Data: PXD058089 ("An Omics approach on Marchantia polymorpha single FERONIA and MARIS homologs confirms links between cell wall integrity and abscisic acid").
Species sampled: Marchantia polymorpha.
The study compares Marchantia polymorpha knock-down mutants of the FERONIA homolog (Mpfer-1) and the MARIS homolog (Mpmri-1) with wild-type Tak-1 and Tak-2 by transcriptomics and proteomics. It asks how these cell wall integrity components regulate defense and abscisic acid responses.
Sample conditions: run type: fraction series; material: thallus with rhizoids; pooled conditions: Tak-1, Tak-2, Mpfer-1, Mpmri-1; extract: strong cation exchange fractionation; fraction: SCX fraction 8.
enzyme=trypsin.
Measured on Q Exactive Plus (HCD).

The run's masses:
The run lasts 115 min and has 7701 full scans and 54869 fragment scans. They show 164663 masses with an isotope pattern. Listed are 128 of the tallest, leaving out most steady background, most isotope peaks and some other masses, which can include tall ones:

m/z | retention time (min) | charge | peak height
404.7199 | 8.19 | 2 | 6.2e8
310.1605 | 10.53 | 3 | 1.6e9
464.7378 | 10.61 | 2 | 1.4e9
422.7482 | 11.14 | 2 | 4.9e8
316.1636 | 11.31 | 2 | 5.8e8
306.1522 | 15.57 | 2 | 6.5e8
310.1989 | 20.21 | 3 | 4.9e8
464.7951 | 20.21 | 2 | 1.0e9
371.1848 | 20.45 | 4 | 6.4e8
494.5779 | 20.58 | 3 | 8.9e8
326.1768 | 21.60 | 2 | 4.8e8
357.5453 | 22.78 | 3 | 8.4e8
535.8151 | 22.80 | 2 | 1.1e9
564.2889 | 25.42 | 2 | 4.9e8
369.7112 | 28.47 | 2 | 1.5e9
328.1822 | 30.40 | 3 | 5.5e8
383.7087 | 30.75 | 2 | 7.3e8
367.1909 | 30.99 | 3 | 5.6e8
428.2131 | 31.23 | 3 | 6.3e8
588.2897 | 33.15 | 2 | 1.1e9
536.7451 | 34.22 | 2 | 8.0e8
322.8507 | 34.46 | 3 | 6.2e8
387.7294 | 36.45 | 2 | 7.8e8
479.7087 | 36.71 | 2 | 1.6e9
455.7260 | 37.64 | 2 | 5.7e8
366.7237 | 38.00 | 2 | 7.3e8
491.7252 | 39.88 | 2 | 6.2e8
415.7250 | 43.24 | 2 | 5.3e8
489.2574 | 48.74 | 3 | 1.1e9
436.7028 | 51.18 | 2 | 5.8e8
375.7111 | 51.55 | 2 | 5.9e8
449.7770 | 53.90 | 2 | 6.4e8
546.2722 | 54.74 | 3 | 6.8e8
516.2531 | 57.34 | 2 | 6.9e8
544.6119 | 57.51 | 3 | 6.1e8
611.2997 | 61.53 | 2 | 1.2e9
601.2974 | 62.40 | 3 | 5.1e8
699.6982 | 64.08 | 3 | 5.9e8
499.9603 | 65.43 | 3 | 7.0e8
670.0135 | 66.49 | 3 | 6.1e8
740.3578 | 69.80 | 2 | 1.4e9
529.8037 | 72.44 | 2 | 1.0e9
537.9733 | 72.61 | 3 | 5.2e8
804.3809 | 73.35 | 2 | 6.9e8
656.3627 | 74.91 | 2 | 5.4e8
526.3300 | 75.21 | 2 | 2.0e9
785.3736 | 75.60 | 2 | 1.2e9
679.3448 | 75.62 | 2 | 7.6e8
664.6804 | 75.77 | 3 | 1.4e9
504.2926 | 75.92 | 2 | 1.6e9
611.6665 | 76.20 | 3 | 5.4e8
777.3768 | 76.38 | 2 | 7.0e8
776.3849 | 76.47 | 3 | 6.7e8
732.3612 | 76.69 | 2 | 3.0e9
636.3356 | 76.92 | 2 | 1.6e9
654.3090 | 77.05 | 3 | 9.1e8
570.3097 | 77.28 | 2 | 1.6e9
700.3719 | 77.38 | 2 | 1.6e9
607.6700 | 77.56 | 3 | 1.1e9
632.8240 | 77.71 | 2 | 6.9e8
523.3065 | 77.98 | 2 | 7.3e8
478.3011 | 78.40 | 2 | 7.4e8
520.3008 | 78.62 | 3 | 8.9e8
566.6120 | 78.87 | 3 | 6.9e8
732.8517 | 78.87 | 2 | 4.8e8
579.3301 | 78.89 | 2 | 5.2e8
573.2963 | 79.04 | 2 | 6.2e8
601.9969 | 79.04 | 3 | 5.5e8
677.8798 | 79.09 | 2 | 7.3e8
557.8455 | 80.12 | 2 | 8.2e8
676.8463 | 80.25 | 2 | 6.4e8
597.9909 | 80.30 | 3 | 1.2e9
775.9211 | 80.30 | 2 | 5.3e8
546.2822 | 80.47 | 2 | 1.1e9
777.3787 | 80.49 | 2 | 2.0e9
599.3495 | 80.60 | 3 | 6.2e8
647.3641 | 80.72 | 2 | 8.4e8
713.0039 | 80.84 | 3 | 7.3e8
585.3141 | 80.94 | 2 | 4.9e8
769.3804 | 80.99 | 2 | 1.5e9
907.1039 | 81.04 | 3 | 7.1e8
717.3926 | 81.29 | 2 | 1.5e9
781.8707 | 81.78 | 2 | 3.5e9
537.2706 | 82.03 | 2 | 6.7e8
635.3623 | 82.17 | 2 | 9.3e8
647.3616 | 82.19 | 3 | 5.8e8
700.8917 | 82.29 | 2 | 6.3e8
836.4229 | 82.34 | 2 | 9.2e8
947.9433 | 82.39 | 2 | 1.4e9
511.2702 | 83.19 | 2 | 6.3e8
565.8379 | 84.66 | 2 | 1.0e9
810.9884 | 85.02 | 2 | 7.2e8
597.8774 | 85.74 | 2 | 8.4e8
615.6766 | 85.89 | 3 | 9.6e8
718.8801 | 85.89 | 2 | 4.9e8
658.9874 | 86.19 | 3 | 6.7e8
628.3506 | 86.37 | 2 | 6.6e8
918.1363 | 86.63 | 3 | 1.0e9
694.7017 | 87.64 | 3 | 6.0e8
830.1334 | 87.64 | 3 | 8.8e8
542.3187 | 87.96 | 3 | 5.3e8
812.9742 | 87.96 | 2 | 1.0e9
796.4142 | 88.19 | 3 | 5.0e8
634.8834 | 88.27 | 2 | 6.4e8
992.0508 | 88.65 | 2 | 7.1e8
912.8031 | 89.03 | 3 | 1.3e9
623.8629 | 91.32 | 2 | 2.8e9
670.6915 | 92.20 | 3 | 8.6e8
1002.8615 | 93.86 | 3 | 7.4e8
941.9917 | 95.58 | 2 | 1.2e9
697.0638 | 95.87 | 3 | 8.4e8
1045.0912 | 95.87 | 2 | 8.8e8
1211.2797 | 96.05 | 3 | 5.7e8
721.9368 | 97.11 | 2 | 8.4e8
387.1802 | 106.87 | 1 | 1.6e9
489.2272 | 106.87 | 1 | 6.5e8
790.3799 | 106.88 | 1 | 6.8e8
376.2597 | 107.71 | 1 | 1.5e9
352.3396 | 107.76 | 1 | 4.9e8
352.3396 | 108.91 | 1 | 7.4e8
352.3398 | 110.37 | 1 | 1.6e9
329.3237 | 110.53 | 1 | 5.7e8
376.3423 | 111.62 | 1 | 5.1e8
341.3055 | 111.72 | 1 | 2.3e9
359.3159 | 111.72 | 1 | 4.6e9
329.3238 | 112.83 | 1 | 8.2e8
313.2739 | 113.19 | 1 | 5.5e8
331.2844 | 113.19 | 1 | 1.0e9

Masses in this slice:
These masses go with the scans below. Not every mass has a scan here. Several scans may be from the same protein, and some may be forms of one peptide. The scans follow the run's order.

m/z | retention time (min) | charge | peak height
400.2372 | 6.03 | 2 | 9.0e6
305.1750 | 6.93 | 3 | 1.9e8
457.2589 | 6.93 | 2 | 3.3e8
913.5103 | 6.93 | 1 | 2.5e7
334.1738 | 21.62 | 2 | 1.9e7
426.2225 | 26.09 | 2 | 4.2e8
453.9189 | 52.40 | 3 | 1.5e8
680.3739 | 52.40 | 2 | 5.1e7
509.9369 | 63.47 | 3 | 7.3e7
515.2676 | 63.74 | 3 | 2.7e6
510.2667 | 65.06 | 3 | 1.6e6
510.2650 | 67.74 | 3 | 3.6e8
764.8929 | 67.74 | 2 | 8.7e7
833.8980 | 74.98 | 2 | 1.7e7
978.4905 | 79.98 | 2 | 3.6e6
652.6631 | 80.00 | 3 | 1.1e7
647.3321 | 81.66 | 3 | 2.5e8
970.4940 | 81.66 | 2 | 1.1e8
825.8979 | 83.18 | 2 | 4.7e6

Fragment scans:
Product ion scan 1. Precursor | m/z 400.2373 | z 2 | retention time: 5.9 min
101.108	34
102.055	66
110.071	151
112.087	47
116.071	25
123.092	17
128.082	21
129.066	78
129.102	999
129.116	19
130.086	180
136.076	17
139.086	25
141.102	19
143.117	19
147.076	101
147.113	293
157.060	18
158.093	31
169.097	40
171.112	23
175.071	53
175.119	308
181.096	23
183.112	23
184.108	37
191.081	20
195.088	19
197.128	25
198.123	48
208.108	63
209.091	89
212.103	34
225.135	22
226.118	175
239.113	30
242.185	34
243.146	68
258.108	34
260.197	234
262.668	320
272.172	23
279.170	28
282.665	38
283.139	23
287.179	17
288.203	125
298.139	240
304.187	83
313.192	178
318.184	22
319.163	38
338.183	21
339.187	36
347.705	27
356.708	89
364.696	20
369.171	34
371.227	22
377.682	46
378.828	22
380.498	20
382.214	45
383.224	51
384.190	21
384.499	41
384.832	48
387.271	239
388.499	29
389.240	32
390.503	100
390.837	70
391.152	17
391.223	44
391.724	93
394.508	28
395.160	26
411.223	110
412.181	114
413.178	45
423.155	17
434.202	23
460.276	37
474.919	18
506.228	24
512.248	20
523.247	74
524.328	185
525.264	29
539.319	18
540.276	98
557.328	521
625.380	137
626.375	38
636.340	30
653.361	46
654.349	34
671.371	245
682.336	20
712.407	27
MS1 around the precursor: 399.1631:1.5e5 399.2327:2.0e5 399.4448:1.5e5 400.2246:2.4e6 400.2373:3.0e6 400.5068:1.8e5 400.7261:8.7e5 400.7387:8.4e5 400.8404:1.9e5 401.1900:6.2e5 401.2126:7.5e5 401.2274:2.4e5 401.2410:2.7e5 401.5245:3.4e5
Assignments: 101.108 -> a1, 102.055 -> imm E, 129.102 -> y1-H2O, 130.086 -> y1-NH3, 147.113 -> y1, 225.135 -> b2-H2O, 226.118 -> b2-NH3, 242.185 -> y2-H2O, 243.146 -> b2, 260.197 -> y2, 279.170 -> y5(2+), 283.139 -> int(NPA), 298.139 -> int(PAE), 371.227 -> y3-H2O, 389.240 -> y3, 391.724 -> parent-NH3(2+), 411.223 -> int(PAEI), 412.181 -> int(NPAE), 460.276 -> y4, 523.247 -> b5-NH3, 539.319 -> y5-H2O, 540.276 -> b5, 557.328 -> y5, 636.340 -> b6-NH3, 653.361 -> b6, 654.349 -> y6-NH3, 671.371 -> y6
Assignment: KNPAEIK - secure, 99%
Source protein: Photosystem I reaction center subunit II, chloroplastic (AXG93_3017s1420, A0A176WIF1)

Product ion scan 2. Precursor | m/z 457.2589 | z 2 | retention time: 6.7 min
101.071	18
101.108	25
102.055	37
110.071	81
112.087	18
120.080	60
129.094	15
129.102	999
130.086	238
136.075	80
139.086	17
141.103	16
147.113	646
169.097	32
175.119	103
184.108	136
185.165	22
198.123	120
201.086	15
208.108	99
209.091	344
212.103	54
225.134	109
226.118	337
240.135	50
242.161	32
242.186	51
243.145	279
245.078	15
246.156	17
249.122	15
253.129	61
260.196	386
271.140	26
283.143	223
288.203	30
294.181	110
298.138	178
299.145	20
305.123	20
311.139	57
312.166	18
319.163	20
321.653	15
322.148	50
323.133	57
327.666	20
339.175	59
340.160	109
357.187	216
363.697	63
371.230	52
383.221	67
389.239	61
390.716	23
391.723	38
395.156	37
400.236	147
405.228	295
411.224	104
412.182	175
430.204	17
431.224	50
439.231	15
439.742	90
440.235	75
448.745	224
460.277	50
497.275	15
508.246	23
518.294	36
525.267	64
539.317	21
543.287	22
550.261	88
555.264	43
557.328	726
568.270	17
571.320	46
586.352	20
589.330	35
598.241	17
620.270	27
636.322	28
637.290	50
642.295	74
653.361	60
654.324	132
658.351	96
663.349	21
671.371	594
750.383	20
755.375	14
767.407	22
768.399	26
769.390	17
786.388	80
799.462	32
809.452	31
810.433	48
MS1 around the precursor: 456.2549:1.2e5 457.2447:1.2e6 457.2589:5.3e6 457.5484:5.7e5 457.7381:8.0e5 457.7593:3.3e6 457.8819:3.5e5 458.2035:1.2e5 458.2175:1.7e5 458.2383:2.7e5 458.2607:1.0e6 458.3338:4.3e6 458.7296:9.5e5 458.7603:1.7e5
Relative to scan 1, the neutral mass is about 114.04 Da heavier. Recurring here: that scan's y1, y2, y3, y4, y5 and y6. Shifted by that mass: that scan's b2 to 357.187 (b3 here), b5 to 654.324 (b6 here), b6 to 767.407 (b7 here).
Assignments: 101.108 -> imm K, 102.055 -> imm E, 129.102 -> y1-H2O, 130.086 -> y1-NH3, 141.103 -> int(PA-CO), 147.113 -> y1, 169.097 -> int(PA), 184.108 -> int(NP-CO), 201.086 -> int(AE), 212.103 -> int(NP), 225.134 -> b2-H2O, 226.118 -> b2-NH3, 242.186 -> y2-H2O, 243.145 -> b2, 260.196 -> y2, 298.138 -> int(PAE), 327.666 -> b6(2+), 339.175 -> b3-H2O, 340.160 -> b3-NH3, 357.187 -> b3, 371.230 -> y3-H2O, 389.239 -> y3, 391.723 -> y7-NH3(2+), 400.236 -> y7(2+), 411.224 -> int(PAEI), 412.182 -> int(NPAE), 448.745 -> parent-NH3(2+), 460.277 -> y4, 508.246 -> b5-NH3, 539.317 -> y5-H2O, 557.328 -> y5, 637.290 -> b6-NH3, 653.361 -> y6-H2O, 654.324 -> b6, 671.371 -> y6, 750.383 -> b7-NH3, 767.407 -> b7, 799.462 -> y7
Assignment: NKNPAEIK - secure, 99%
Source protein: Photosystem I reaction center subunit II, chloroplastic (AXG93_3017s1420, A0A176WIF1)

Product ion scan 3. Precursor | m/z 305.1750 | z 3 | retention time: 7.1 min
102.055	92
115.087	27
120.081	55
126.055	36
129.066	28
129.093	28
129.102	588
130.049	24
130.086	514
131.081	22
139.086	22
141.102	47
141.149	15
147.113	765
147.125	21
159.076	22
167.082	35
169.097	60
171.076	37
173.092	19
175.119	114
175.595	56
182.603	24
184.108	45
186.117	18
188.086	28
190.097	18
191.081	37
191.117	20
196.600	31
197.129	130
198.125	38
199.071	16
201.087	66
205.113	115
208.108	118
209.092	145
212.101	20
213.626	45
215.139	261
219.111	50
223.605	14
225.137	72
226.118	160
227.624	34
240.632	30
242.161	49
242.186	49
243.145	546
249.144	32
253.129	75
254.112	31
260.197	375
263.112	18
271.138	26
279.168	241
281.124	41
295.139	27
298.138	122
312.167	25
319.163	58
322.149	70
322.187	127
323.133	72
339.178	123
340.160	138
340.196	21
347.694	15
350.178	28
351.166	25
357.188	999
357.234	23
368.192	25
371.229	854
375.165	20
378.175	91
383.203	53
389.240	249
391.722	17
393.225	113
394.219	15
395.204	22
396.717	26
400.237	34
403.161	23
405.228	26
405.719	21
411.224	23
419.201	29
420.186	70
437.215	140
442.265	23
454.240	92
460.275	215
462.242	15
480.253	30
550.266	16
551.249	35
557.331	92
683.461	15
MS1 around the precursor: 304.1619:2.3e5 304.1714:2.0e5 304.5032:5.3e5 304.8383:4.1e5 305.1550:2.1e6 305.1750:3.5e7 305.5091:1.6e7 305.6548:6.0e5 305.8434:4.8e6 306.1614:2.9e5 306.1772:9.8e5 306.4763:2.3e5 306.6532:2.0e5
Same neutral mass as scan 2, in a different charge state and at about the same time. Recurring here: that scan's b2, b3, y1, y2, y3, y4, y5 and y7(2+).
Assignments: 102.055 -> imm E, 129.102 -> y1-H2O, 130.086 -> y1-NH3, 141.102 -> int(PA-CO), 147.113 -> y1, 169.097 -> int(PA), 173.092 -> int(AE-CO), 184.108 -> int(NP-CO), 186.117 -> y3-H2O(2+), 201.087 -> int(AE), 212.101 -> int(NP), 219.111 -> b4-NH3(2+), 225.137 -> b2-H2O, 226.118 -> b2-NH3, 227.624 -> b4(2+), 242.186 -> y2-H2O, 243.145 -> b2, 260.197 -> y2, 279.168 -> y5(2+), 298.138 -> int(PAE), 339.178 -> b3-H2O, 340.160 -> b3-NH3, 340.196 -> int(KNP), 357.188 -> b3, 371.229 -> y3-H2O, 389.240 -> y3, 391.722 -> y7-NH3(2+), 400.237 -> y7(2+), 411.224 -> int(PAEI), 437.215 -> b4-NH3, 442.265 -> y4-H2O, 454.240 -> b4, 460.275 -> y4, 557.331 -> y5
Assignment: NKNPAEIK - secure, 99%
Source protein: Photosystem I reaction center subunit II, chloroplastic (AXG93_3017s1420, A0A176WIF1)

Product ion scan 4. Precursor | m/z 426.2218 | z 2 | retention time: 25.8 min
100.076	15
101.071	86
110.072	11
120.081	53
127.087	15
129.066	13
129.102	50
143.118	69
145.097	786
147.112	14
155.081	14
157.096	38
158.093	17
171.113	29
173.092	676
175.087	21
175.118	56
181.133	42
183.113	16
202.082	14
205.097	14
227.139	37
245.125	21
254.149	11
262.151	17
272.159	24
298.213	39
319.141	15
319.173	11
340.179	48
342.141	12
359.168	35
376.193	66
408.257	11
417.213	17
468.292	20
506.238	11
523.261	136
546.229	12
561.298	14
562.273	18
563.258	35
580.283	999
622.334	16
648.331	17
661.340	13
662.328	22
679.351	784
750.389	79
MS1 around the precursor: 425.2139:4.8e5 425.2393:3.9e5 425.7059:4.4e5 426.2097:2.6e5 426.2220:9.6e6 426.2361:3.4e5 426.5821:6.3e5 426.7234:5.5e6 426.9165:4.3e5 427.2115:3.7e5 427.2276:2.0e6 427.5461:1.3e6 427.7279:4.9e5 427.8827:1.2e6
Assignments: 120.081 -> imm F, 129.102 -> int(VG-CO), 143.118 -> int(AV-CO), 145.097 -> a2, 155.081 -> b2-H2O, 157.096 -> int(VG), 158.093 -> y1-NH3, 171.113 -> int(AV), 173.092 -> b2, 175.118 -> y1, 202.082 -> int(NS), 205.097 -> int(GF), 245.125 -> y2-NH3, 254.149 -> b3-H2O, 262.151 -> y2, 272.159 -> b3, 319.141 -> int(GFN), 340.179 -> y6(2+), 359.168 -> y3-NH3, 376.193 -> y3, 417.213 -> parent-H2O(2+), 506.238 -> y4-NH3, 523.261 -> y4, 562.273 -> y5-H2O, 563.258 -> y5-NH3, 580.283 -> y5, 661.340 -> y6-H2O, 662.328 -> y6-NH3, 679.351 -> y6, 750.389 -> y7
Assignment: TAVGFNSR - secure, 99%
Source protein: Photosystem I reaction center subunit II, chloroplastic (AXG93_3017s1420, A0A176WIF1)

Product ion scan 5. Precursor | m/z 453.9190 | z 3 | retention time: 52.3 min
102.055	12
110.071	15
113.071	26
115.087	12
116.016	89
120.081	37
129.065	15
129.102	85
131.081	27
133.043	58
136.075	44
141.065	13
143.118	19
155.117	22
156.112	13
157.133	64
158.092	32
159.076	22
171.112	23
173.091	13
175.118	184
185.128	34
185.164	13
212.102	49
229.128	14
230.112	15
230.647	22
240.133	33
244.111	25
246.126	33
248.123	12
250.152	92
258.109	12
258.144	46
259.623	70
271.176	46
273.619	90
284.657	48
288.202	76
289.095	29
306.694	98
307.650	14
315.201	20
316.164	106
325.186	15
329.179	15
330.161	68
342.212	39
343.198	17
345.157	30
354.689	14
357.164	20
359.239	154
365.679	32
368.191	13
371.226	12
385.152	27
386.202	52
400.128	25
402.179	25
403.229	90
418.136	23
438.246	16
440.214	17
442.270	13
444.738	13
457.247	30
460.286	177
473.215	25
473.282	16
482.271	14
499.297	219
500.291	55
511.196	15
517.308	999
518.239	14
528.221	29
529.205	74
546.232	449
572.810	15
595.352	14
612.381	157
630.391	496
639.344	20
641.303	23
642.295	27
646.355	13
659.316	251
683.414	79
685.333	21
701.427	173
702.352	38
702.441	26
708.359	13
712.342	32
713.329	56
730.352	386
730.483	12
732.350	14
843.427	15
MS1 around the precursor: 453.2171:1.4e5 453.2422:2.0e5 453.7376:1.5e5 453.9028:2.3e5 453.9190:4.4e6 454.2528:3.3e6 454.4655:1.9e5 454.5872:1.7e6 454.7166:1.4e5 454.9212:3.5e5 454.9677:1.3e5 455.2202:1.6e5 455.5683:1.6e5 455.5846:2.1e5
Assignments: 102.055 -> imm E, 131.081 -> int(GT-CO), 133.043 -> imm C(cam), 141.065 -> int(GT-H2O), 143.118 -> int(LG-CO), 157.133 -> int(LA-CO), 158.092 -> y1-NH3, 159.076 -> int(GT), 171.112 -> int(LG), 173.091 -> int(TA), 175.118 -> y1, 185.128 -> int(LA), 212.102 -> int(GTA-H2O), 230.112 -> int(GTA), 230.647 -> y4(2+), 240.133 -> b2-H2O, 250.152 -> y5-H2O(2+), 258.109 -> int(EQ), 258.144 -> b2, 271.176 -> y2-NH3, 273.619 -> b4(2+), 288.202 -> y2, 289.095 -> int(QC[+57.0215]), 306.694 -> y6-H2O(2+), 330.161 -> b5(2+), 342.212 -> y3-NH3, 343.198 -> int(ALGT), 345.157 -> int(C[+57.0215]LA), 357.164 -> b6-NH3(2+), 359.239 -> y3, 365.679 -> b6(2+), 368.191 -> b3-H2O, 386.202 -> b3, 400.128 -> int(EQC[+57.0215]-H2O), 402.179 -> int(QC[+57.0215]L), 418.136 -> int(EQC[+57.0215]), 460.286 -> y4, 473.215 -> int(QC[+57.0215]LA), 499.297 -> y5-H2O, 517.308 -> y5, 518.239 -> a4, 528.221 -> b4-H2O, 529.205 -> b4-NH3, 546.232 -> b4, 612.381 -> y6-H2O, 630.391 -> y6, 641.303 -> b5-H2O, 642.295 -> b5-NH3, 659.316 -> b5, 683.414 -> y7-H2O, 701.427 -> y7, 712.342 -> b6-H2O, 713.329 -> b6-NH3, 730.352 -> b6
Assignment: KEQC[+57.0215]LALGTALR - secure, 99%
Source protein: Photosystem I reaction center subunit II, chloroplastic (AXG93_3017s1420, A0A176WIF1)

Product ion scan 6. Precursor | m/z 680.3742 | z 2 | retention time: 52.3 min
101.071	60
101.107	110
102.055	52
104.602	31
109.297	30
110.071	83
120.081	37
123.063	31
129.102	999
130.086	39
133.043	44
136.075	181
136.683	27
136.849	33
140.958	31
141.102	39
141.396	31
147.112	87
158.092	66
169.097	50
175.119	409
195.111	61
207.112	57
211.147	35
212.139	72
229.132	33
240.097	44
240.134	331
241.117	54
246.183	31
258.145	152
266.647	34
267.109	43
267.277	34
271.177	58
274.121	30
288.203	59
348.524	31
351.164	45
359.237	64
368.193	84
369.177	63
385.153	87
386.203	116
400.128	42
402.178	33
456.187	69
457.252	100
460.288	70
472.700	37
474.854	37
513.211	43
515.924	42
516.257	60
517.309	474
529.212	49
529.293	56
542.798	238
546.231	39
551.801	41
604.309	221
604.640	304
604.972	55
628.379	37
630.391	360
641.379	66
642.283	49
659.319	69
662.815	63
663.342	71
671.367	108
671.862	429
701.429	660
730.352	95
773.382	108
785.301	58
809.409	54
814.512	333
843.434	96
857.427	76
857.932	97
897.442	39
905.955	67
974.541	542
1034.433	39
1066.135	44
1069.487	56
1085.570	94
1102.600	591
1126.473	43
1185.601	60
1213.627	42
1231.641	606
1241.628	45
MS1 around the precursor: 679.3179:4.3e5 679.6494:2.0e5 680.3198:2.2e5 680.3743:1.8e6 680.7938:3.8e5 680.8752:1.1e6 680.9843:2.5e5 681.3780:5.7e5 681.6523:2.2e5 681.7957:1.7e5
The same neutral mass as scan 5, at another charge and at about the same time. The peaks in common include scan 5's b6, y1, y2, y3, y4, y5, y6 and y7.
Assignments: 101.071 -> imm Q, 101.107 -> a1, 102.055 -> imm E, 133.043 -> imm C(cam), 158.092 -> y1-NH3, 175.119 -> y1, 240.134 -> b2-H2O, 241.117 -> b2-NH3, 258.145 -> b2, 271.177 -> y2-NH3, 274.121 -> int(C[+57.0215]L), 288.203 -> y2, 359.237 -> y3, 368.193 -> b3-H2O, 369.177 -> b3-NH3, 386.203 -> b3, 402.178 -> int(QC[+57.0215]L), 460.288 -> y4, 517.309 -> y5, 529.212 -> b4-NH3, 542.798 -> y10-H2O(2+), 546.231 -> b4, 551.801 -> y10(2+), 630.391 -> y6, 642.283 -> b5-NH3, 659.319 -> b5, 671.367 -> parent-H2O(2+), 671.862 -> parent-NH3(2+), 701.429 -> y7, 730.352 -> b6, 814.512 -> y8, 843.434 -> b7, 974.541 -> y9, 1085.570 -> y10-NH3, 1102.600 -> y10, 1213.627 -> y11-H2O, 1231.641 -> y11
Assignment: KEQC[+57.0215]LALGTALR - secure, 99%
Source protein: Photosystem I reaction center subunit II, chloroplastic (AXG93_3017s1420, A0A176WIF1)

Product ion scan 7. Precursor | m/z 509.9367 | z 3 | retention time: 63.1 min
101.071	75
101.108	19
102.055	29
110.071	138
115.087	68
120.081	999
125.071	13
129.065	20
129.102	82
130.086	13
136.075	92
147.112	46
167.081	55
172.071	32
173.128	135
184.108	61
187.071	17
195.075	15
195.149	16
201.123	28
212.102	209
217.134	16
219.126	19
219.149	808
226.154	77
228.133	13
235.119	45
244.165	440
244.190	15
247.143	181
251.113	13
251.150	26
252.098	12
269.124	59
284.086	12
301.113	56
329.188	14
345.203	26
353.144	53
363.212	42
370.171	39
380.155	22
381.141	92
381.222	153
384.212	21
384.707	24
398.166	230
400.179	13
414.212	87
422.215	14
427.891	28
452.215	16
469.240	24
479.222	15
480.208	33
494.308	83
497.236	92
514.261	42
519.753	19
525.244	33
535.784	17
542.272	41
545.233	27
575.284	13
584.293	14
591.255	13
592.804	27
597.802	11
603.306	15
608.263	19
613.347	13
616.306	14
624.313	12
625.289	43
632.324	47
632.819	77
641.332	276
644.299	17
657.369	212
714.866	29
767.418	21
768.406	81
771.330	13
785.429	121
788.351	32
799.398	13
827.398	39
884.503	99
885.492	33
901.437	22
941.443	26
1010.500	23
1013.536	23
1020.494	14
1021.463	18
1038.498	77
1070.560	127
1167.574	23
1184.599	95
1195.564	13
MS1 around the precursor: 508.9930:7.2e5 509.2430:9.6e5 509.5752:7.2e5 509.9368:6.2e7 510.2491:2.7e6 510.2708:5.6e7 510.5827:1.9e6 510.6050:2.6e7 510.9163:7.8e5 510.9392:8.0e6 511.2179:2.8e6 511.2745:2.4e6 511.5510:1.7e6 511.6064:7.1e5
Assignments: 101.071 -> imm Q, 101.108 -> imm K, 102.055 -> imm E, 110.071 -> imm H, 120.081 -> imm F, 129.102 -> y1-H2O, 130.086 -> y1-NH3, 136.075 -> imm Y, 147.112 -> y1, 172.071 -> int(NG), 184.108 -> int(PN-CO), 187.071 -> int(GE), 212.102 -> int(PN), 219.149 -> a2, 226.154 -> y2-H2O, 228.133 -> int(VQ), 235.119 -> int(HP), 244.165 -> y2, 247.143 -> b2, 251.150 -> int(LH), 269.124 -> int(PNG), 301.113 -> int(NGE), 329.188 -> y5(2+), 363.212 -> y3-H2O, 381.222 -> y3, 384.707 -> y6-NH3(2+), 398.166 -> int(PNGE), 400.179 -> int(NGEV), 414.212 -> int(YLH), 427.891 -> y11(3+), 494.308 -> y4, 497.236 -> int(PNGEV), 535.784 -> y9(2+), 542.272 -> int(QYLH), 584.293 -> y10-NH3(2+), 592.804 -> y10(2+), 616.306 -> a6, 625.289 -> int(PNGEVQ), 632.324 -> y11-H2O(2+), 632.819 -> y11-NH3(2+), 641.332 -> y11(2+), 644.299 -> b6, 657.369 -> y5, 714.866 -> y12(2+), 768.406 -> y6-NH3, 785.429 -> y6, 884.503 -> y7, 1013.536 -> y8, 1070.560 -> y9, 1167.574 -> y10-NH3, 1184.599 -> y10
Assignment: VFPNGEVQYLHPK - secure, 99%
Source protein: Photosystem I reaction center subunit II, chloroplastic (AXG93_3017s1420, A0A176WIF1)

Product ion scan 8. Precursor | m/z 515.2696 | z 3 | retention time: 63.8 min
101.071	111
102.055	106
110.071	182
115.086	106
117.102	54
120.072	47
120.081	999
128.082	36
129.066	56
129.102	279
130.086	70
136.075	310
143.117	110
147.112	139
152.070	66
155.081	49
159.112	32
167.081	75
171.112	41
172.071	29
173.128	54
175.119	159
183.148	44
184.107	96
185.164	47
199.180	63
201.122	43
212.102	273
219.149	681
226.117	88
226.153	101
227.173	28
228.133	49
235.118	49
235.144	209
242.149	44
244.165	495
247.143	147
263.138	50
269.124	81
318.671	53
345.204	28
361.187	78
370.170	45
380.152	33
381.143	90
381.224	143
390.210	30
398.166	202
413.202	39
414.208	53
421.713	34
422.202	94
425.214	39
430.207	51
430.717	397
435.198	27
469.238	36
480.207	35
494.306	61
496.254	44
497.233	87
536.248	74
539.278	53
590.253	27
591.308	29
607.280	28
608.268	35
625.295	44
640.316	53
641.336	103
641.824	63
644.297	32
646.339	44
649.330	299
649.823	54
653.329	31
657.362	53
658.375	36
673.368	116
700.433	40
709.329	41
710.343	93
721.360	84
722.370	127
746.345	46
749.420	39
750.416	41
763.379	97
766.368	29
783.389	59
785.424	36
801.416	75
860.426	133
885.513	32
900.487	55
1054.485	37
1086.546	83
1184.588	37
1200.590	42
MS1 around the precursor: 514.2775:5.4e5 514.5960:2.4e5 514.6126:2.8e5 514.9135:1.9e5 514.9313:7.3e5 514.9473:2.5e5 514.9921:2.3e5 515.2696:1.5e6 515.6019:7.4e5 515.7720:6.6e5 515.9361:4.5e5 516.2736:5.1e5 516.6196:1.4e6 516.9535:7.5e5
Assignments: none
Assignment: no reliable match

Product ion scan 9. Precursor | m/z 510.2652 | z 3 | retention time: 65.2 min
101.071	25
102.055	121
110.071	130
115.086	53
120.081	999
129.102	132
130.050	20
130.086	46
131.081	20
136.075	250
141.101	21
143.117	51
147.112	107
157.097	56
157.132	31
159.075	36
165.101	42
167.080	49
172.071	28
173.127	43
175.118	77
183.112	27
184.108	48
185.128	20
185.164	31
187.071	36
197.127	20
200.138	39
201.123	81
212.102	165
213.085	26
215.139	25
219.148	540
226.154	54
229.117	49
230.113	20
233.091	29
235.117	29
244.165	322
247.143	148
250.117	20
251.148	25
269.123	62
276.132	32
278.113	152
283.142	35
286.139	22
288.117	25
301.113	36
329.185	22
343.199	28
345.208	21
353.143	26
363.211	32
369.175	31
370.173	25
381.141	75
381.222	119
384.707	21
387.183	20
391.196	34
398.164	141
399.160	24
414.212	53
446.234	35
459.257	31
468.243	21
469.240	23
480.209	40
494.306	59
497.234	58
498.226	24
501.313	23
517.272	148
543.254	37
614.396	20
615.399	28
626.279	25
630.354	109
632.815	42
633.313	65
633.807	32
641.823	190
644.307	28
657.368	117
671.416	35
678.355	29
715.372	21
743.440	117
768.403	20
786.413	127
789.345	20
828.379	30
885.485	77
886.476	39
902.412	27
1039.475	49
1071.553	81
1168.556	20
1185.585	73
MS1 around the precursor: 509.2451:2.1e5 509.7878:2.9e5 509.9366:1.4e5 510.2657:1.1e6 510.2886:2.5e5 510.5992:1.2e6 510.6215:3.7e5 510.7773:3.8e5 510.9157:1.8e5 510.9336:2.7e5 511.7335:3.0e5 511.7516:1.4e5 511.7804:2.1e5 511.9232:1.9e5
Compared with scan 7, the neutral mass is about 0.99 Da heavier. Shared peaks include scan 7's b2, b6, y1, y2, y3, y4, y5 and y5(2+). Moved by the same mass, divided by the ion's charge: that scan's y6 to 786.413, y7 to 885.485, y9 to 1071.553, y10 to 1185.585, y11(2+) to 641.823.
Assignments: 102.055 -> imm E, 110.071 -> imm H, 120.081 -> imm F, 129.102 -> y1-H2O, 130.086 -> y1-NH3, 136.075 -> imm Y, 147.112 -> y1, 159.075 -> int(GE-CO), 172.071 -> int(NG), 184.108 -> int(PN-CO), 187.071 -> int(GE), 201.123 -> int(EV-CO), 212.102 -> int(PN), 219.148 -> a2, 226.154 -> y2-H2O, 229.117 -> int(EV), 235.117 -> int(HP), 244.165 -> y2, 247.143 -> b2, 251.148 -> int(LH), 269.123 -> int(PNG), 286.139 -> int(GEV), 301.113 -> int(NGE), 329.185 -> y5(2+), 363.211 -> y3-H2O, 381.222 -> y3, 398.164 -> int(PNGE), 414.212 -> int(YLH), 494.306 -> y4, 497.234 -> int(PNGEV), 498.226 -> b5-NH3, 543.254 -> int(Q[+0.9840]YLH), 626.279 -> int(PNGEVQ[+0.9840]), 632.815 -> y11-H2O(2+), 633.313 -> y11-NH3(2+), 641.823 -> y11(2+), 644.307 -> b6, 657.368 -> y5, 786.413 -> y6, 885.485 -> y7, 1071.553 -> y9, 1168.556 -> y10-NH3, 1185.585 -> y10
Assignment: VFPNGEVQ[+0.9840]YLHPK - secure, 99%
Source protein: Photosystem I reaction center subunit II, chloroplastic (AXG93_3017s1420, A0A176WIF1)

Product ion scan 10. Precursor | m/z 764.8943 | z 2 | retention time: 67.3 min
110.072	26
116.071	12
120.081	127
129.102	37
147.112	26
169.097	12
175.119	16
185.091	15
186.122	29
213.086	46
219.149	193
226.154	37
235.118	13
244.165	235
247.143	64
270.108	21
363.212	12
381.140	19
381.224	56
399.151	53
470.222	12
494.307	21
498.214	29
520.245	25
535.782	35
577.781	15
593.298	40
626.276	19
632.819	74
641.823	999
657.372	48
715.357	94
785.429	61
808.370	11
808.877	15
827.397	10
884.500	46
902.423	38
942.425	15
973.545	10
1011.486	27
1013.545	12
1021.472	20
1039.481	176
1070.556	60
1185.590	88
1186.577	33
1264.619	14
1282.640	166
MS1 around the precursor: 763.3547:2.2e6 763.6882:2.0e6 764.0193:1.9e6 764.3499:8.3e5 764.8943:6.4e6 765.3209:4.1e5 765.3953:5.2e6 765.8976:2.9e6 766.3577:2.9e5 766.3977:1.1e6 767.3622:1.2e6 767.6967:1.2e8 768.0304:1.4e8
Same neutral mass as scan 9, in a different charge state, but 2 min later. A modification may sit on another residue here, which would move the fragments between the two sites. Recurring here: scan 9's b2, y1, y2, y3, y4, y5, y10 and y11(2+).
Assignments: 110.072 -> imm H, 120.081 -> imm F, 129.102 -> y1-H2O, 147.112 -> y1, 185.091 -> int(PN[+0.9840]-CO), 213.086 -> int(PN[+0.9840]), 219.149 -> a2, 226.154 -> y2-H2O, 235.118 -> int(HP), 244.165 -> y2, 247.143 -> b2, 270.108 -> int(PN[+0.9840]G), 363.212 -> y3-H2O, 381.224 -> y3, 399.151 -> int(PN[+0.9840]GE), 494.307 -> y4, 498.214 -> int(PN[+0.9840]GEV), 535.782 -> y9(2+), 593.298 -> y10(2+), 626.276 -> int(PN[+0.9840]GEVQ), 632.819 -> y11-H2O(2+), 641.823 -> y11(2+), 657.372 -> y5, 715.357 -> y12(2+), 785.429 -> y6, 884.500 -> y7, 1013.545 -> y8, 1070.556 -> y9, 1185.590 -> y10, 1264.619 -> y11-H2O, 1282.640 -> y11
Assignment: VFPN[+0.9840]GEVQYLHPK - secure, 99%
Source protein: Photosystem I reaction center subunit II, chloroplastic (AXG93_3017s1420, A0A176WIF1)

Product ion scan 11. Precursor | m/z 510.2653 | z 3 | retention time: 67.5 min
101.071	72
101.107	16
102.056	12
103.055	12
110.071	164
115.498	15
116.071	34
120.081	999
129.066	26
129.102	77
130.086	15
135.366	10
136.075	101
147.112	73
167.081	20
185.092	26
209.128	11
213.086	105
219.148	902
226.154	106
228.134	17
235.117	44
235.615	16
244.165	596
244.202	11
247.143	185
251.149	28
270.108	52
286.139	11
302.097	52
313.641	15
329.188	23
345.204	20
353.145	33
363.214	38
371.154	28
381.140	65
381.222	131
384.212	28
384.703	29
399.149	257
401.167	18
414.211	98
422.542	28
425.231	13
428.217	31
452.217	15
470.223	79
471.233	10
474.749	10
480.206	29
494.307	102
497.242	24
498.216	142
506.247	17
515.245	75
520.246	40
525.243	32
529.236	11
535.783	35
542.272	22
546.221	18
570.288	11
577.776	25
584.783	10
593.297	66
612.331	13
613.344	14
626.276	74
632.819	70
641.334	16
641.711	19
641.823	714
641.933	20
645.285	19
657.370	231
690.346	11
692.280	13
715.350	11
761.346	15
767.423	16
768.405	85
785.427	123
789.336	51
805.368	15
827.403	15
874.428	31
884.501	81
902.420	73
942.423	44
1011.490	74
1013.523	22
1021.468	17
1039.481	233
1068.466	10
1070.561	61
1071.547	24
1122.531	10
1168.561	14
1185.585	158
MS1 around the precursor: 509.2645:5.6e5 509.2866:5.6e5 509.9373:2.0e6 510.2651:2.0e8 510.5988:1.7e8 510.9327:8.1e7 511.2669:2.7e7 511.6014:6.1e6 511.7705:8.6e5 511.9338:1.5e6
Same neutral mass as scan 10, at another charge and at about the same time. Recurring here: that scan's y6, y7, y9, y9(2+), y10, y10(2+), y11(2+) and y12(2+).
Assignments: 101.071 -> imm Q, 101.107 -> imm K, 102.056 -> imm E, 110.071 -> imm H, 120.081 -> imm F, 129.102 -> y1-H2O, 130.086 -> y1-NH3, 136.075 -> imm Y, 147.112 -> y1, 185.092 -> int(PN[+0.9840]-CO), 213.086 -> int(PN[+0.9840]), 219.148 -> a2, 226.154 -> y2-H2O, 228.134 -> int(VQ), 235.117 -> int(HP), 244.165 -> y2, 247.143 -> b2, 251.149 -> int(LH), 270.108 -> int(PN[+0.9840]G), 286.139 -> int(GEV), 302.097 -> int(N[+0.9840]GE), 329.188 -> y5(2+), 363.214 -> y3-H2O, 381.222 -> y3, 384.703 -> y6-NH3(2+), 399.149 -> int(PN[+0.9840]GE), 401.167 -> int(N[+0.9840]GEV), 414.211 -> int(YLH), 428.217 -> y11(3+), 494.307 -> y4, 498.216 -> int(PN[+0.9840]GEV), 535.783 -> y9(2+), 542.272 -> int(QYLH), 584.783 -> y10-NH3(2+), 593.297 -> y10(2+), 626.276 -> int(PN[+0.9840]GEVQ), 632.819 -> y11-H2O(2+), 641.823 -> y11(2+), 645.285 -> b6, 657.370 -> y5, 715.350 -> y12(2+), 768.405 -> y6-NH3, 785.427 -> y6, 884.501 -> y7, 1070.561 -> y9, 1168.561 -> y10-NH3, 1185.585 -> y10
Assignment: VFPN[+0.9840]GEVQYLHPK - secure, 99%
Source protein: Photosystem I reaction center subunit II, chloroplastic (AXG93_3017s1420, A0A176WIF1)

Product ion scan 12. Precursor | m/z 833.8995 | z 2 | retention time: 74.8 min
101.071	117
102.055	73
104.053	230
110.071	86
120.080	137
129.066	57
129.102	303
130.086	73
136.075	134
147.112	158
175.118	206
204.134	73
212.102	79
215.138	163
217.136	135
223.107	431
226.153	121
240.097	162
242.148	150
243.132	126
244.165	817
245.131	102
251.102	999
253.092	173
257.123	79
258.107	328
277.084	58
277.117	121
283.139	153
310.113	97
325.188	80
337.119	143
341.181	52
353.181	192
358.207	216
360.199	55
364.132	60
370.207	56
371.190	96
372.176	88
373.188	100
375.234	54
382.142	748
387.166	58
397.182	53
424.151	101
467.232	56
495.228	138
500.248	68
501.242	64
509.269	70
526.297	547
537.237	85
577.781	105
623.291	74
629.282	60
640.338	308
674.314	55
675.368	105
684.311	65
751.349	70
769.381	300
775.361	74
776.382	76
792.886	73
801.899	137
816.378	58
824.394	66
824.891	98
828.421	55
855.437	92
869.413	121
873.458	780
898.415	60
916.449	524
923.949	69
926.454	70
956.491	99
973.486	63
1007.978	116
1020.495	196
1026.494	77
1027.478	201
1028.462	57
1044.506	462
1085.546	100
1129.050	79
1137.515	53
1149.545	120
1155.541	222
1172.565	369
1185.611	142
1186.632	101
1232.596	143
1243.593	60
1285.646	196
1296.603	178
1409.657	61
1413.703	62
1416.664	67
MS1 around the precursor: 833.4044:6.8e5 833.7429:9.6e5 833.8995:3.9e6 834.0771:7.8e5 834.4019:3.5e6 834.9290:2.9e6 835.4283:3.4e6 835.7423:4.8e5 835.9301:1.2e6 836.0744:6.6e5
Assignments: 101.071 -> imm Q, 102.055 -> a1, 104.053 -> imm M, 120.080 -> imm F, 175.118 -> y1, 240.097 -> b2-H2O, 257.123 -> int(GGAA), 258.107 -> b2, 353.181 -> b3-H2O, 371.190 -> b3, 424.151 -> int(FEM[+15.9949]), 500.248 -> b4-H2O, 537.237 -> int(IFEM[+15.9949]), 769.381 -> y14(2+), 801.899 -> parent-CH4SO(2+), 824.891 -> parent-H2O(2+), 855.437 -> y9-H2O, 873.458 -> y9, 956.491 -> y10-CH4SO, 1020.495 -> y10, 1149.545 -> y11, 1296.603 -> y12
Assignment: EQIFEM[+15.9949]PTGGAAIMR - secure, 99%
Source protein: Photosystem I reaction center subunit II, chloroplastic (AXG93_3017s1420, A0A176WIF1)

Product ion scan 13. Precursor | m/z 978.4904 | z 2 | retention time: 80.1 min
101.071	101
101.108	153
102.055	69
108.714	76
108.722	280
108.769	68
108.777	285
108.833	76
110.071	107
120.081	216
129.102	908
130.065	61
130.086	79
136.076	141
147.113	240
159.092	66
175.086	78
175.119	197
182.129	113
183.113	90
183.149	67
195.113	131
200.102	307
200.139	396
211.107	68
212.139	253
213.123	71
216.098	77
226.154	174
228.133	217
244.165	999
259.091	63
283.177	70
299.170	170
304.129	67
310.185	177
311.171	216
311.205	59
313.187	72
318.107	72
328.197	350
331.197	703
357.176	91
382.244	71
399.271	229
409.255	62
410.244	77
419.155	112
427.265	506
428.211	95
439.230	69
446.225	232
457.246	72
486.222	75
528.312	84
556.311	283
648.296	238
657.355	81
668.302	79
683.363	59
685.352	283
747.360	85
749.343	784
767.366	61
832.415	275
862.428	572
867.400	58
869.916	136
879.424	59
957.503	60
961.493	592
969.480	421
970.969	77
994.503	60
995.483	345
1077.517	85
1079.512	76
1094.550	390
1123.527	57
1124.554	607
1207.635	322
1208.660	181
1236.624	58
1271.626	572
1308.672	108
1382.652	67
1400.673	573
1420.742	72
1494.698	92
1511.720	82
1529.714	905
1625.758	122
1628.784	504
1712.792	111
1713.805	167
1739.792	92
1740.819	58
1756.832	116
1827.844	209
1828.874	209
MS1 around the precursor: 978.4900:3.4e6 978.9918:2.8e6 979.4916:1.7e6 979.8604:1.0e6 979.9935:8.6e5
Assignments: 101.071 -> imm Q, 101.108 -> a1, 102.055 -> imm E, 120.081 -> imm F, 129.102 -> y1-H2O, 130.086 -> y1-NH3, 136.076 -> imm Y, 147.113 -> y1, 159.092 -> imm W, 182.129 -> b2-H2O, 183.113 -> b2-NH3, 200.102 -> int(AQ), 200.139 -> b2, 226.154 -> y2-H2O, 228.133 -> int(QV), 244.165 -> y2, 259.091 -> int(EE), 299.170 -> int(AQV), 304.129 -> int(TW[+15.9949]), 310.185 -> b3-H2O, 311.171 -> b3-NH3, 313.187 -> y3-H2O, 318.107 -> int(W[+15.9949]D), 328.197 -> b3, 331.197 -> y3, 357.176 -> int(QVE), 399.271 -> a4, 409.255 -> b4-H2O, 410.244 -> b4-NH3, 419.155 -> int(TW[+15.9949]D), 427.265 -> b4, 428.211 -> y4-H2O, 446.225 -> y4, 528.312 -> a5, 556.311 -> b5, 648.296 -> y5, 657.355 -> a6, 685.352 -> b6, 747.360 -> b12-NH3(2+), 749.343 -> y6, 832.415 -> b7, 862.428 -> y7, 869.916 -> y14-H2O(2+), 961.493 -> y8, 969.480 -> parent-H2O(2+), 995.483 -> b8, 1077.517 -> b9-NH3, 1094.550 -> b9, 1124.554 -> y9, 1207.635 -> b10, 1271.626 -> y10, 1308.672 -> b11, 1382.652 -> y11-H2O, 1400.673 -> y11, 1511.720 -> y12-H2O, 1529.714 -> y12, 1625.758 -> b13, 1628.784 -> y13, 1712.792 -> b14, 1713.805 -> b14+i, 1739.792 -> y14-NH3, 1756.832 -> y14
Assignment: KAQVEEFYVITW[+15.9949]DSPK - probable, 90%
Source protein: Photosystem I reaction center subunit II, chloroplastic (AXG93_3017s1420, A0A176WIF1)

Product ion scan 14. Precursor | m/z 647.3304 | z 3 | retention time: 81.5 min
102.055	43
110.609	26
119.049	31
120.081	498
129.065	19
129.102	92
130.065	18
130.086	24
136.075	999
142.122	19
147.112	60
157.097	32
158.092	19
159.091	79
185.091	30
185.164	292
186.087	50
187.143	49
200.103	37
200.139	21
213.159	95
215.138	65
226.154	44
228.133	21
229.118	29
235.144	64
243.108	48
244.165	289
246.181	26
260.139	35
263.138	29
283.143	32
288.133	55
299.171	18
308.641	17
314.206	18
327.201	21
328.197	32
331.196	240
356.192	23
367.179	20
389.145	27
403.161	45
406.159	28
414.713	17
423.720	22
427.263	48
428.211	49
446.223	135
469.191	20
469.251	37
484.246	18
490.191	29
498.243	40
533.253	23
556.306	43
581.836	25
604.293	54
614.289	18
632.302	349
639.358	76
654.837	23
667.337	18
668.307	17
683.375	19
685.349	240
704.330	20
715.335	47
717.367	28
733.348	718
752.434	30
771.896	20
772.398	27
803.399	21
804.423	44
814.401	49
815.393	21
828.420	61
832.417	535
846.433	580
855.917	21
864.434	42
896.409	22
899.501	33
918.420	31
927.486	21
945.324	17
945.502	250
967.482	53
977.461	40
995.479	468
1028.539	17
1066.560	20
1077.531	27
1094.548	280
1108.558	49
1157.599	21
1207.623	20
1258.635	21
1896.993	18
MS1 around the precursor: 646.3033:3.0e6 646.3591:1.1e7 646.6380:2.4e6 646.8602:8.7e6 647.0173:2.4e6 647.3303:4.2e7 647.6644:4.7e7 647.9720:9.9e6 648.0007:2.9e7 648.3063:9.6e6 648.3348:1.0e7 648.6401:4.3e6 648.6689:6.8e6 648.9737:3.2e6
Compared with scan 13, the neutral mass is about 16.00 Da lighter. Shared peaks include that scan's b7, b8, b9, b10, y1, y2, y3 and y4. Moved by the same mass: scan 13's y5 to 632.302, y6 to 733.348, y7 to 846.433, y8 to 945.502, y9 to 1108.558.
Assignments: 102.055 -> imm E, 120.081 -> imm F, 129.102 -> y1-H2O, 130.086 -> y1-NH3, 136.075 -> imm Y, 147.112 -> y1, 157.097 -> y3-H2O(2+), 159.091 -> imm W, 185.091 -> int(SP), 185.164 -> int(VI-CO), 187.143 -> int(IT-CO), 200.103 -> int(AQ), 200.139 -> b2, 213.159 -> int(VI), 215.138 -> int(IT), 226.154 -> y2-H2O, 228.133 -> int(QV), 229.118 -> int(VE), 235.144 -> int(YV-CO), 244.165 -> y2, 260.139 -> int(TW-CO), 263.138 -> int(YV), 288.133 -> int(TW), 299.171 -> int(AQV), 314.206 -> int(VIT), 328.197 -> b3, 331.196 -> y3, 367.179 -> y6(2+), 389.145 -> int(WDS), 403.161 -> int(TWD), 406.159 -> int(EEF), 414.713 -> y7-H2O(2+), 423.720 -> y7(2+), 427.263 -> b4, 428.211 -> y4-H2O, 446.223 -> y4, 490.191 -> int(TWDS), 498.243 -> b8(2+), 556.306 -> b5, 614.289 -> y5-H2O, 632.302 -> y5, 654.837 -> b11(2+), 667.337 -> b6-H2O, 685.349 -> b6, 715.335 -> y6-H2O, 733.348 -> y6, 804.423 -> a7, 814.401 -> b7-H2O, 815.393 -> b7-NH3, 828.420 -> y7-H2O, 832.417 -> b7, 846.433 -> y7, 927.486 -> y8-H2O, 945.502 -> y8, 967.482 -> a8, 977.461 -> b8-H2O, 995.479 -> b8, 1077.531 -> b9-NH3, 1094.548 -> b9, 1108.558 -> y9, 1207.623 -> b10
Assignment: KAQVEEFYVITWDSPK - secure, 99%
Source protein: Photosystem I reaction center subunit II, chloroplastic (AXG93_3017s1420, A0A176WIF1)

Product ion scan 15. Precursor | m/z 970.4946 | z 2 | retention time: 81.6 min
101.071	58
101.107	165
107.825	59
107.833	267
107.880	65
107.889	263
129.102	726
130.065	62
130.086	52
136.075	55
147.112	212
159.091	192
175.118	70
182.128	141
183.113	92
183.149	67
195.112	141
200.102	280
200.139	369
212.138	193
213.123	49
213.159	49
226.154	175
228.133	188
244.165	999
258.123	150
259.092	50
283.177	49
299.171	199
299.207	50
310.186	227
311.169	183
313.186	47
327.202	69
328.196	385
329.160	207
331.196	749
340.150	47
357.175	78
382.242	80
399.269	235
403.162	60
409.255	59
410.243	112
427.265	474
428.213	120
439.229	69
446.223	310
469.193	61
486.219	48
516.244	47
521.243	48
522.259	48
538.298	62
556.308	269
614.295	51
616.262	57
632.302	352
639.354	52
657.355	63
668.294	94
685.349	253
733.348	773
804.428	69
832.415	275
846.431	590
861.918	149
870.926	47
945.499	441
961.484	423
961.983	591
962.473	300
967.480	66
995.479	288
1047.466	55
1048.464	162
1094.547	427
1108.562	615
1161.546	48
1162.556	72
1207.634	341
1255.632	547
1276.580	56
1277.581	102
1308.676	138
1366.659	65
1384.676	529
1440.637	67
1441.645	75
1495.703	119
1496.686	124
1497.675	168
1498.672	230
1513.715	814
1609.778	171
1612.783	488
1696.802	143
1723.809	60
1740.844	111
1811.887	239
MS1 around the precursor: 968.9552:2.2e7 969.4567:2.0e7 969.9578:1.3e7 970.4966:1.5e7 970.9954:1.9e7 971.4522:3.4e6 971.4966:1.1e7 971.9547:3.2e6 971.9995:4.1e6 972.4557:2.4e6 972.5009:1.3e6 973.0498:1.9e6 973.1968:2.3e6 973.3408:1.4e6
Same neutral mass as scan 14, at another charge and at about the same time. Shared peaks include scan 14's y2, y3, y4, y5, y6, y7, y8 and y9.
Assignments: 101.071 -> imm Q, 101.107 -> a1, 129.102 -> y1-H2O, 130.086 -> y1-NH3, 136.075 -> imm Y, 147.112 -> y1, 159.091 -> imm W, 182.128 -> b2-H2O, 183.113 -> b2-NH3, 200.102 -> int(AQ), 200.139 -> b2, 213.159 -> int(VI), 226.154 -> y2-H2O, 228.133 -> int(QV), 244.165 -> y2, 259.092 -> int(EE), 299.171 -> int(AQV), 310.186 -> b3-H2O, 311.169 -> b3-NH3, 313.186 -> y3-H2O, 328.196 -> b3, 331.196 -> y3, 357.175 -> int(QVE), 399.269 -> a4, 403.162 -> int(TWD), 409.255 -> b4-H2O, 427.265 -> b4, 428.213 -> y4-H2O, 446.223 -> y4, 486.219 -> int(QVEE), 516.244 -> int(ITWD), 538.298 -> b5-H2O, 556.308 -> b5, 614.295 -> y5-H2O, 632.302 -> y5, 657.355 -> a6, 685.349 -> b6, 733.348 -> y6, 832.415 -> b7, 846.431 -> y7, 861.918 -> y14-H2O(2+), 870.926 -> y14(2+), 945.499 -> y8, 961.484 -> parent-H2O(2+), 961.983 -> parent-NH3(2+), 967.480 -> a8, 995.479 -> b8, 1094.547 -> b9, 1108.562 -> y9, 1207.634 -> b10, 1255.632 -> y10, 1308.676 -> b11, 1366.659 -> y11-H2O, 1384.676 -> y11, 1495.703 -> y12-H2O, 1496.686 -> y12-NH3, 1513.715 -> y12, 1609.778 -> b13, 1612.783 -> y13, 1696.802 -> b14, 1723.809 -> y14-NH3, 1740.844 -> y14, 1811.887 -> y15
Assignment: KAQVEEFYVITWDSPK - secure, 99%
Source protein: Photosystem I reaction center subunit II, chloroplastic (AXG93_3017s1420, A0A176WIF1)

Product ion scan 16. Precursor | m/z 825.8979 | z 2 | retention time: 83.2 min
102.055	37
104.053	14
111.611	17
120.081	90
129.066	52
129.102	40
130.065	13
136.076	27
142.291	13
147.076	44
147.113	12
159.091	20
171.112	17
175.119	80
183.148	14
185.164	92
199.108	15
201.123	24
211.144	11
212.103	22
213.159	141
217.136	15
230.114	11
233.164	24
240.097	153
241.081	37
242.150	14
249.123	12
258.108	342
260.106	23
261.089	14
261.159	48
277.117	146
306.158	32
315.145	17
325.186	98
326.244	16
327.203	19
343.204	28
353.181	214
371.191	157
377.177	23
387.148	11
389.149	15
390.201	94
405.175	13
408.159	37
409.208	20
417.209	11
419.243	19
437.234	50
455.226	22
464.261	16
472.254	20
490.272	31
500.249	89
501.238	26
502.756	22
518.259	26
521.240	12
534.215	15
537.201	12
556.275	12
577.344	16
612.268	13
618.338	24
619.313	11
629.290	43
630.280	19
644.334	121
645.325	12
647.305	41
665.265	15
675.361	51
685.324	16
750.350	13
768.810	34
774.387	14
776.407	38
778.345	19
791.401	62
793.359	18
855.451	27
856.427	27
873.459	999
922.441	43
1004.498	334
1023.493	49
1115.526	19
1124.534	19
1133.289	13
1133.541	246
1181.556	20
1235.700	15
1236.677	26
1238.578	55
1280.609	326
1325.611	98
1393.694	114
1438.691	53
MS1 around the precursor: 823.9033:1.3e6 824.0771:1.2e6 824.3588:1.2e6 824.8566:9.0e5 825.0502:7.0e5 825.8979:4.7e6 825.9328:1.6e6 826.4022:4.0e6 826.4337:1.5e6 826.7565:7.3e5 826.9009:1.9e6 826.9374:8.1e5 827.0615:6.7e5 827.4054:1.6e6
Relative to scan 12, the neutral mass is about 16.00 Da lighter. Shared peaks include scan 12's b2, b3, y1 and y9. Moved by the same mass: that scan's y10 to 1004.498, y11 to 1133.541, y12 to 1280.609.
Assignments: 102.055 -> a1, 104.053 -> imm M, 120.081 -> imm F, 129.066 -> int(GA), 171.112 -> int(PT-CO), 175.119 -> y1, 199.108 -> int(PT), 230.114 -> a2, 233.164 -> int(IF-CO), 240.097 -> b2-H2O, 241.081 -> b2-NH3, 242.150 -> int(QI), 249.123 -> int(FE-CO), 258.108 -> b2, 261.089 -> int(EM), 261.159 -> int(IF), 277.117 -> int(FE), 306.158 -> y2, 353.181 -> b3-H2O, 371.191 -> b3, 390.201 -> int(IFE), 408.159 -> int(FEM), 419.243 -> y3, 437.234 -> y9(2+), 455.226 -> int(PTGGAA), 500.249 -> b4-H2O, 501.238 -> b4-NH3, 502.756 -> y10(2+), 518.259 -> b4, 521.240 -> int(IFEM), 618.338 -> y6, 629.290 -> b5-H2O, 630.280 -> b5-NH3, 647.305 -> b5, 675.361 -> y7, 750.350 -> a6, 776.407 -> y8, 778.345 -> b6, 855.451 -> y9-H2O, 856.427 -> y9-NH3, 873.459 -> y9, 1004.498 -> y10, 1115.526 -> y11-H2O, 1133.541 -> y11, 1280.609 -> y12, 1393.694 -> y13
Assignment: EQIFEMPTGGAAIMR - probable, 90%
Source protein: Photosystem I reaction center subunit II, chloroplastic (AXG93_3017s1420, A0A176WIF1)

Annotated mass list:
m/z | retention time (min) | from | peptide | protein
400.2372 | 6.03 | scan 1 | KNPAEIK | Photosystem I reaction center subunit II, chloroplastic (A0A176WIF1)
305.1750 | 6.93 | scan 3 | NKNPAEIK | Photosystem I reaction center subunit II, chloroplastic (A0A176WIF1)
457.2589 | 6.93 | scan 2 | NKNPAEIK | Photosystem I reaction center subunit II, chloroplastic (A0A176WIF1)
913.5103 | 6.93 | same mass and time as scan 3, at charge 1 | NKNPAEIK | Photosystem I reaction center subunit II, chloroplastic (A0A176WIF1)
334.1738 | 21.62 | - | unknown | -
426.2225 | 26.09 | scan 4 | TAVGFNSR | Photosystem I reaction center subunit II, chloroplastic (A0A176WIF1)
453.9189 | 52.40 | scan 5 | KEQC[+57.0215]LALGTALR | Photosystem I reaction center subunit II, chloroplastic (A0A176WIF1)
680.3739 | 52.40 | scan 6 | KEQC[+57.0215]LALGTALR | Photosystem I reaction center subunit II, chloroplastic (A0A176WIF1)
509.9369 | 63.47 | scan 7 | VFPNGEVQYLHPK | Photosystem I reaction center subunit II, chloroplastic (A0A176WIF1)
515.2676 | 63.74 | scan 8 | unknown | -
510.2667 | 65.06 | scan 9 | VFPNGEVQ[+0.9840]YLHPK | Photosystem I reaction center subunit II, chloroplastic (A0A176WIF1)
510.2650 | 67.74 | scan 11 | VFPN[+0.9840]GEVQYLHPK | Photosystem I reaction center subunit II, chloroplastic (A0A176WIF1)
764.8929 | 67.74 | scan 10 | VFPN[+0.9840]GEVQYLHPK | Photosystem I reaction center subunit II, chloroplastic (A0A176WIF1)
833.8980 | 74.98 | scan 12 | EQIFEM[+15.9949]PTGGAAIMR | Photosystem I reaction center subunit II, chloroplastic (A0A176WIF1)
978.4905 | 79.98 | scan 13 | KAQVEEFYVITW[+15.9949]DSPK | Photosystem I reaction center subunit II, chloroplastic (A0A176WIF1)
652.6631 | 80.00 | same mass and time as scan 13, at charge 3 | KAQVEEFYVITW[+15.9949]DSPK | Photosystem I reaction center subunit II, chloroplastic (A0A176WIF1)
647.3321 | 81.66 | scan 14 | KAQVEEFYVITWDSPK | Photosystem I reaction center subunit II, chloroplastic (A0A176WIF1)
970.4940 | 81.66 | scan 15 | KAQVEEFYVITWDSPK | Photosystem I reaction center subunit II, chloroplastic (A0A176WIF1)
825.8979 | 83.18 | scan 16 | EQIFEMPTGGAAIMR | Photosystem I reaction center subunit II, chloroplastic (A0A176WIF1)

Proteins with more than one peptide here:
- Scans 1, 2, 3, 4, 5, 6, 7, 9, 10, 11, 12, 13, 14, 15 and 16: 7 peptides of Photosystem I reaction center subunit II, chloroplastic (AXG93_3017s1420, A0A176WIF1). These scans cover residues 98-128, 139-150, 162-174, 187-194 and 199-206 of its 226 residues.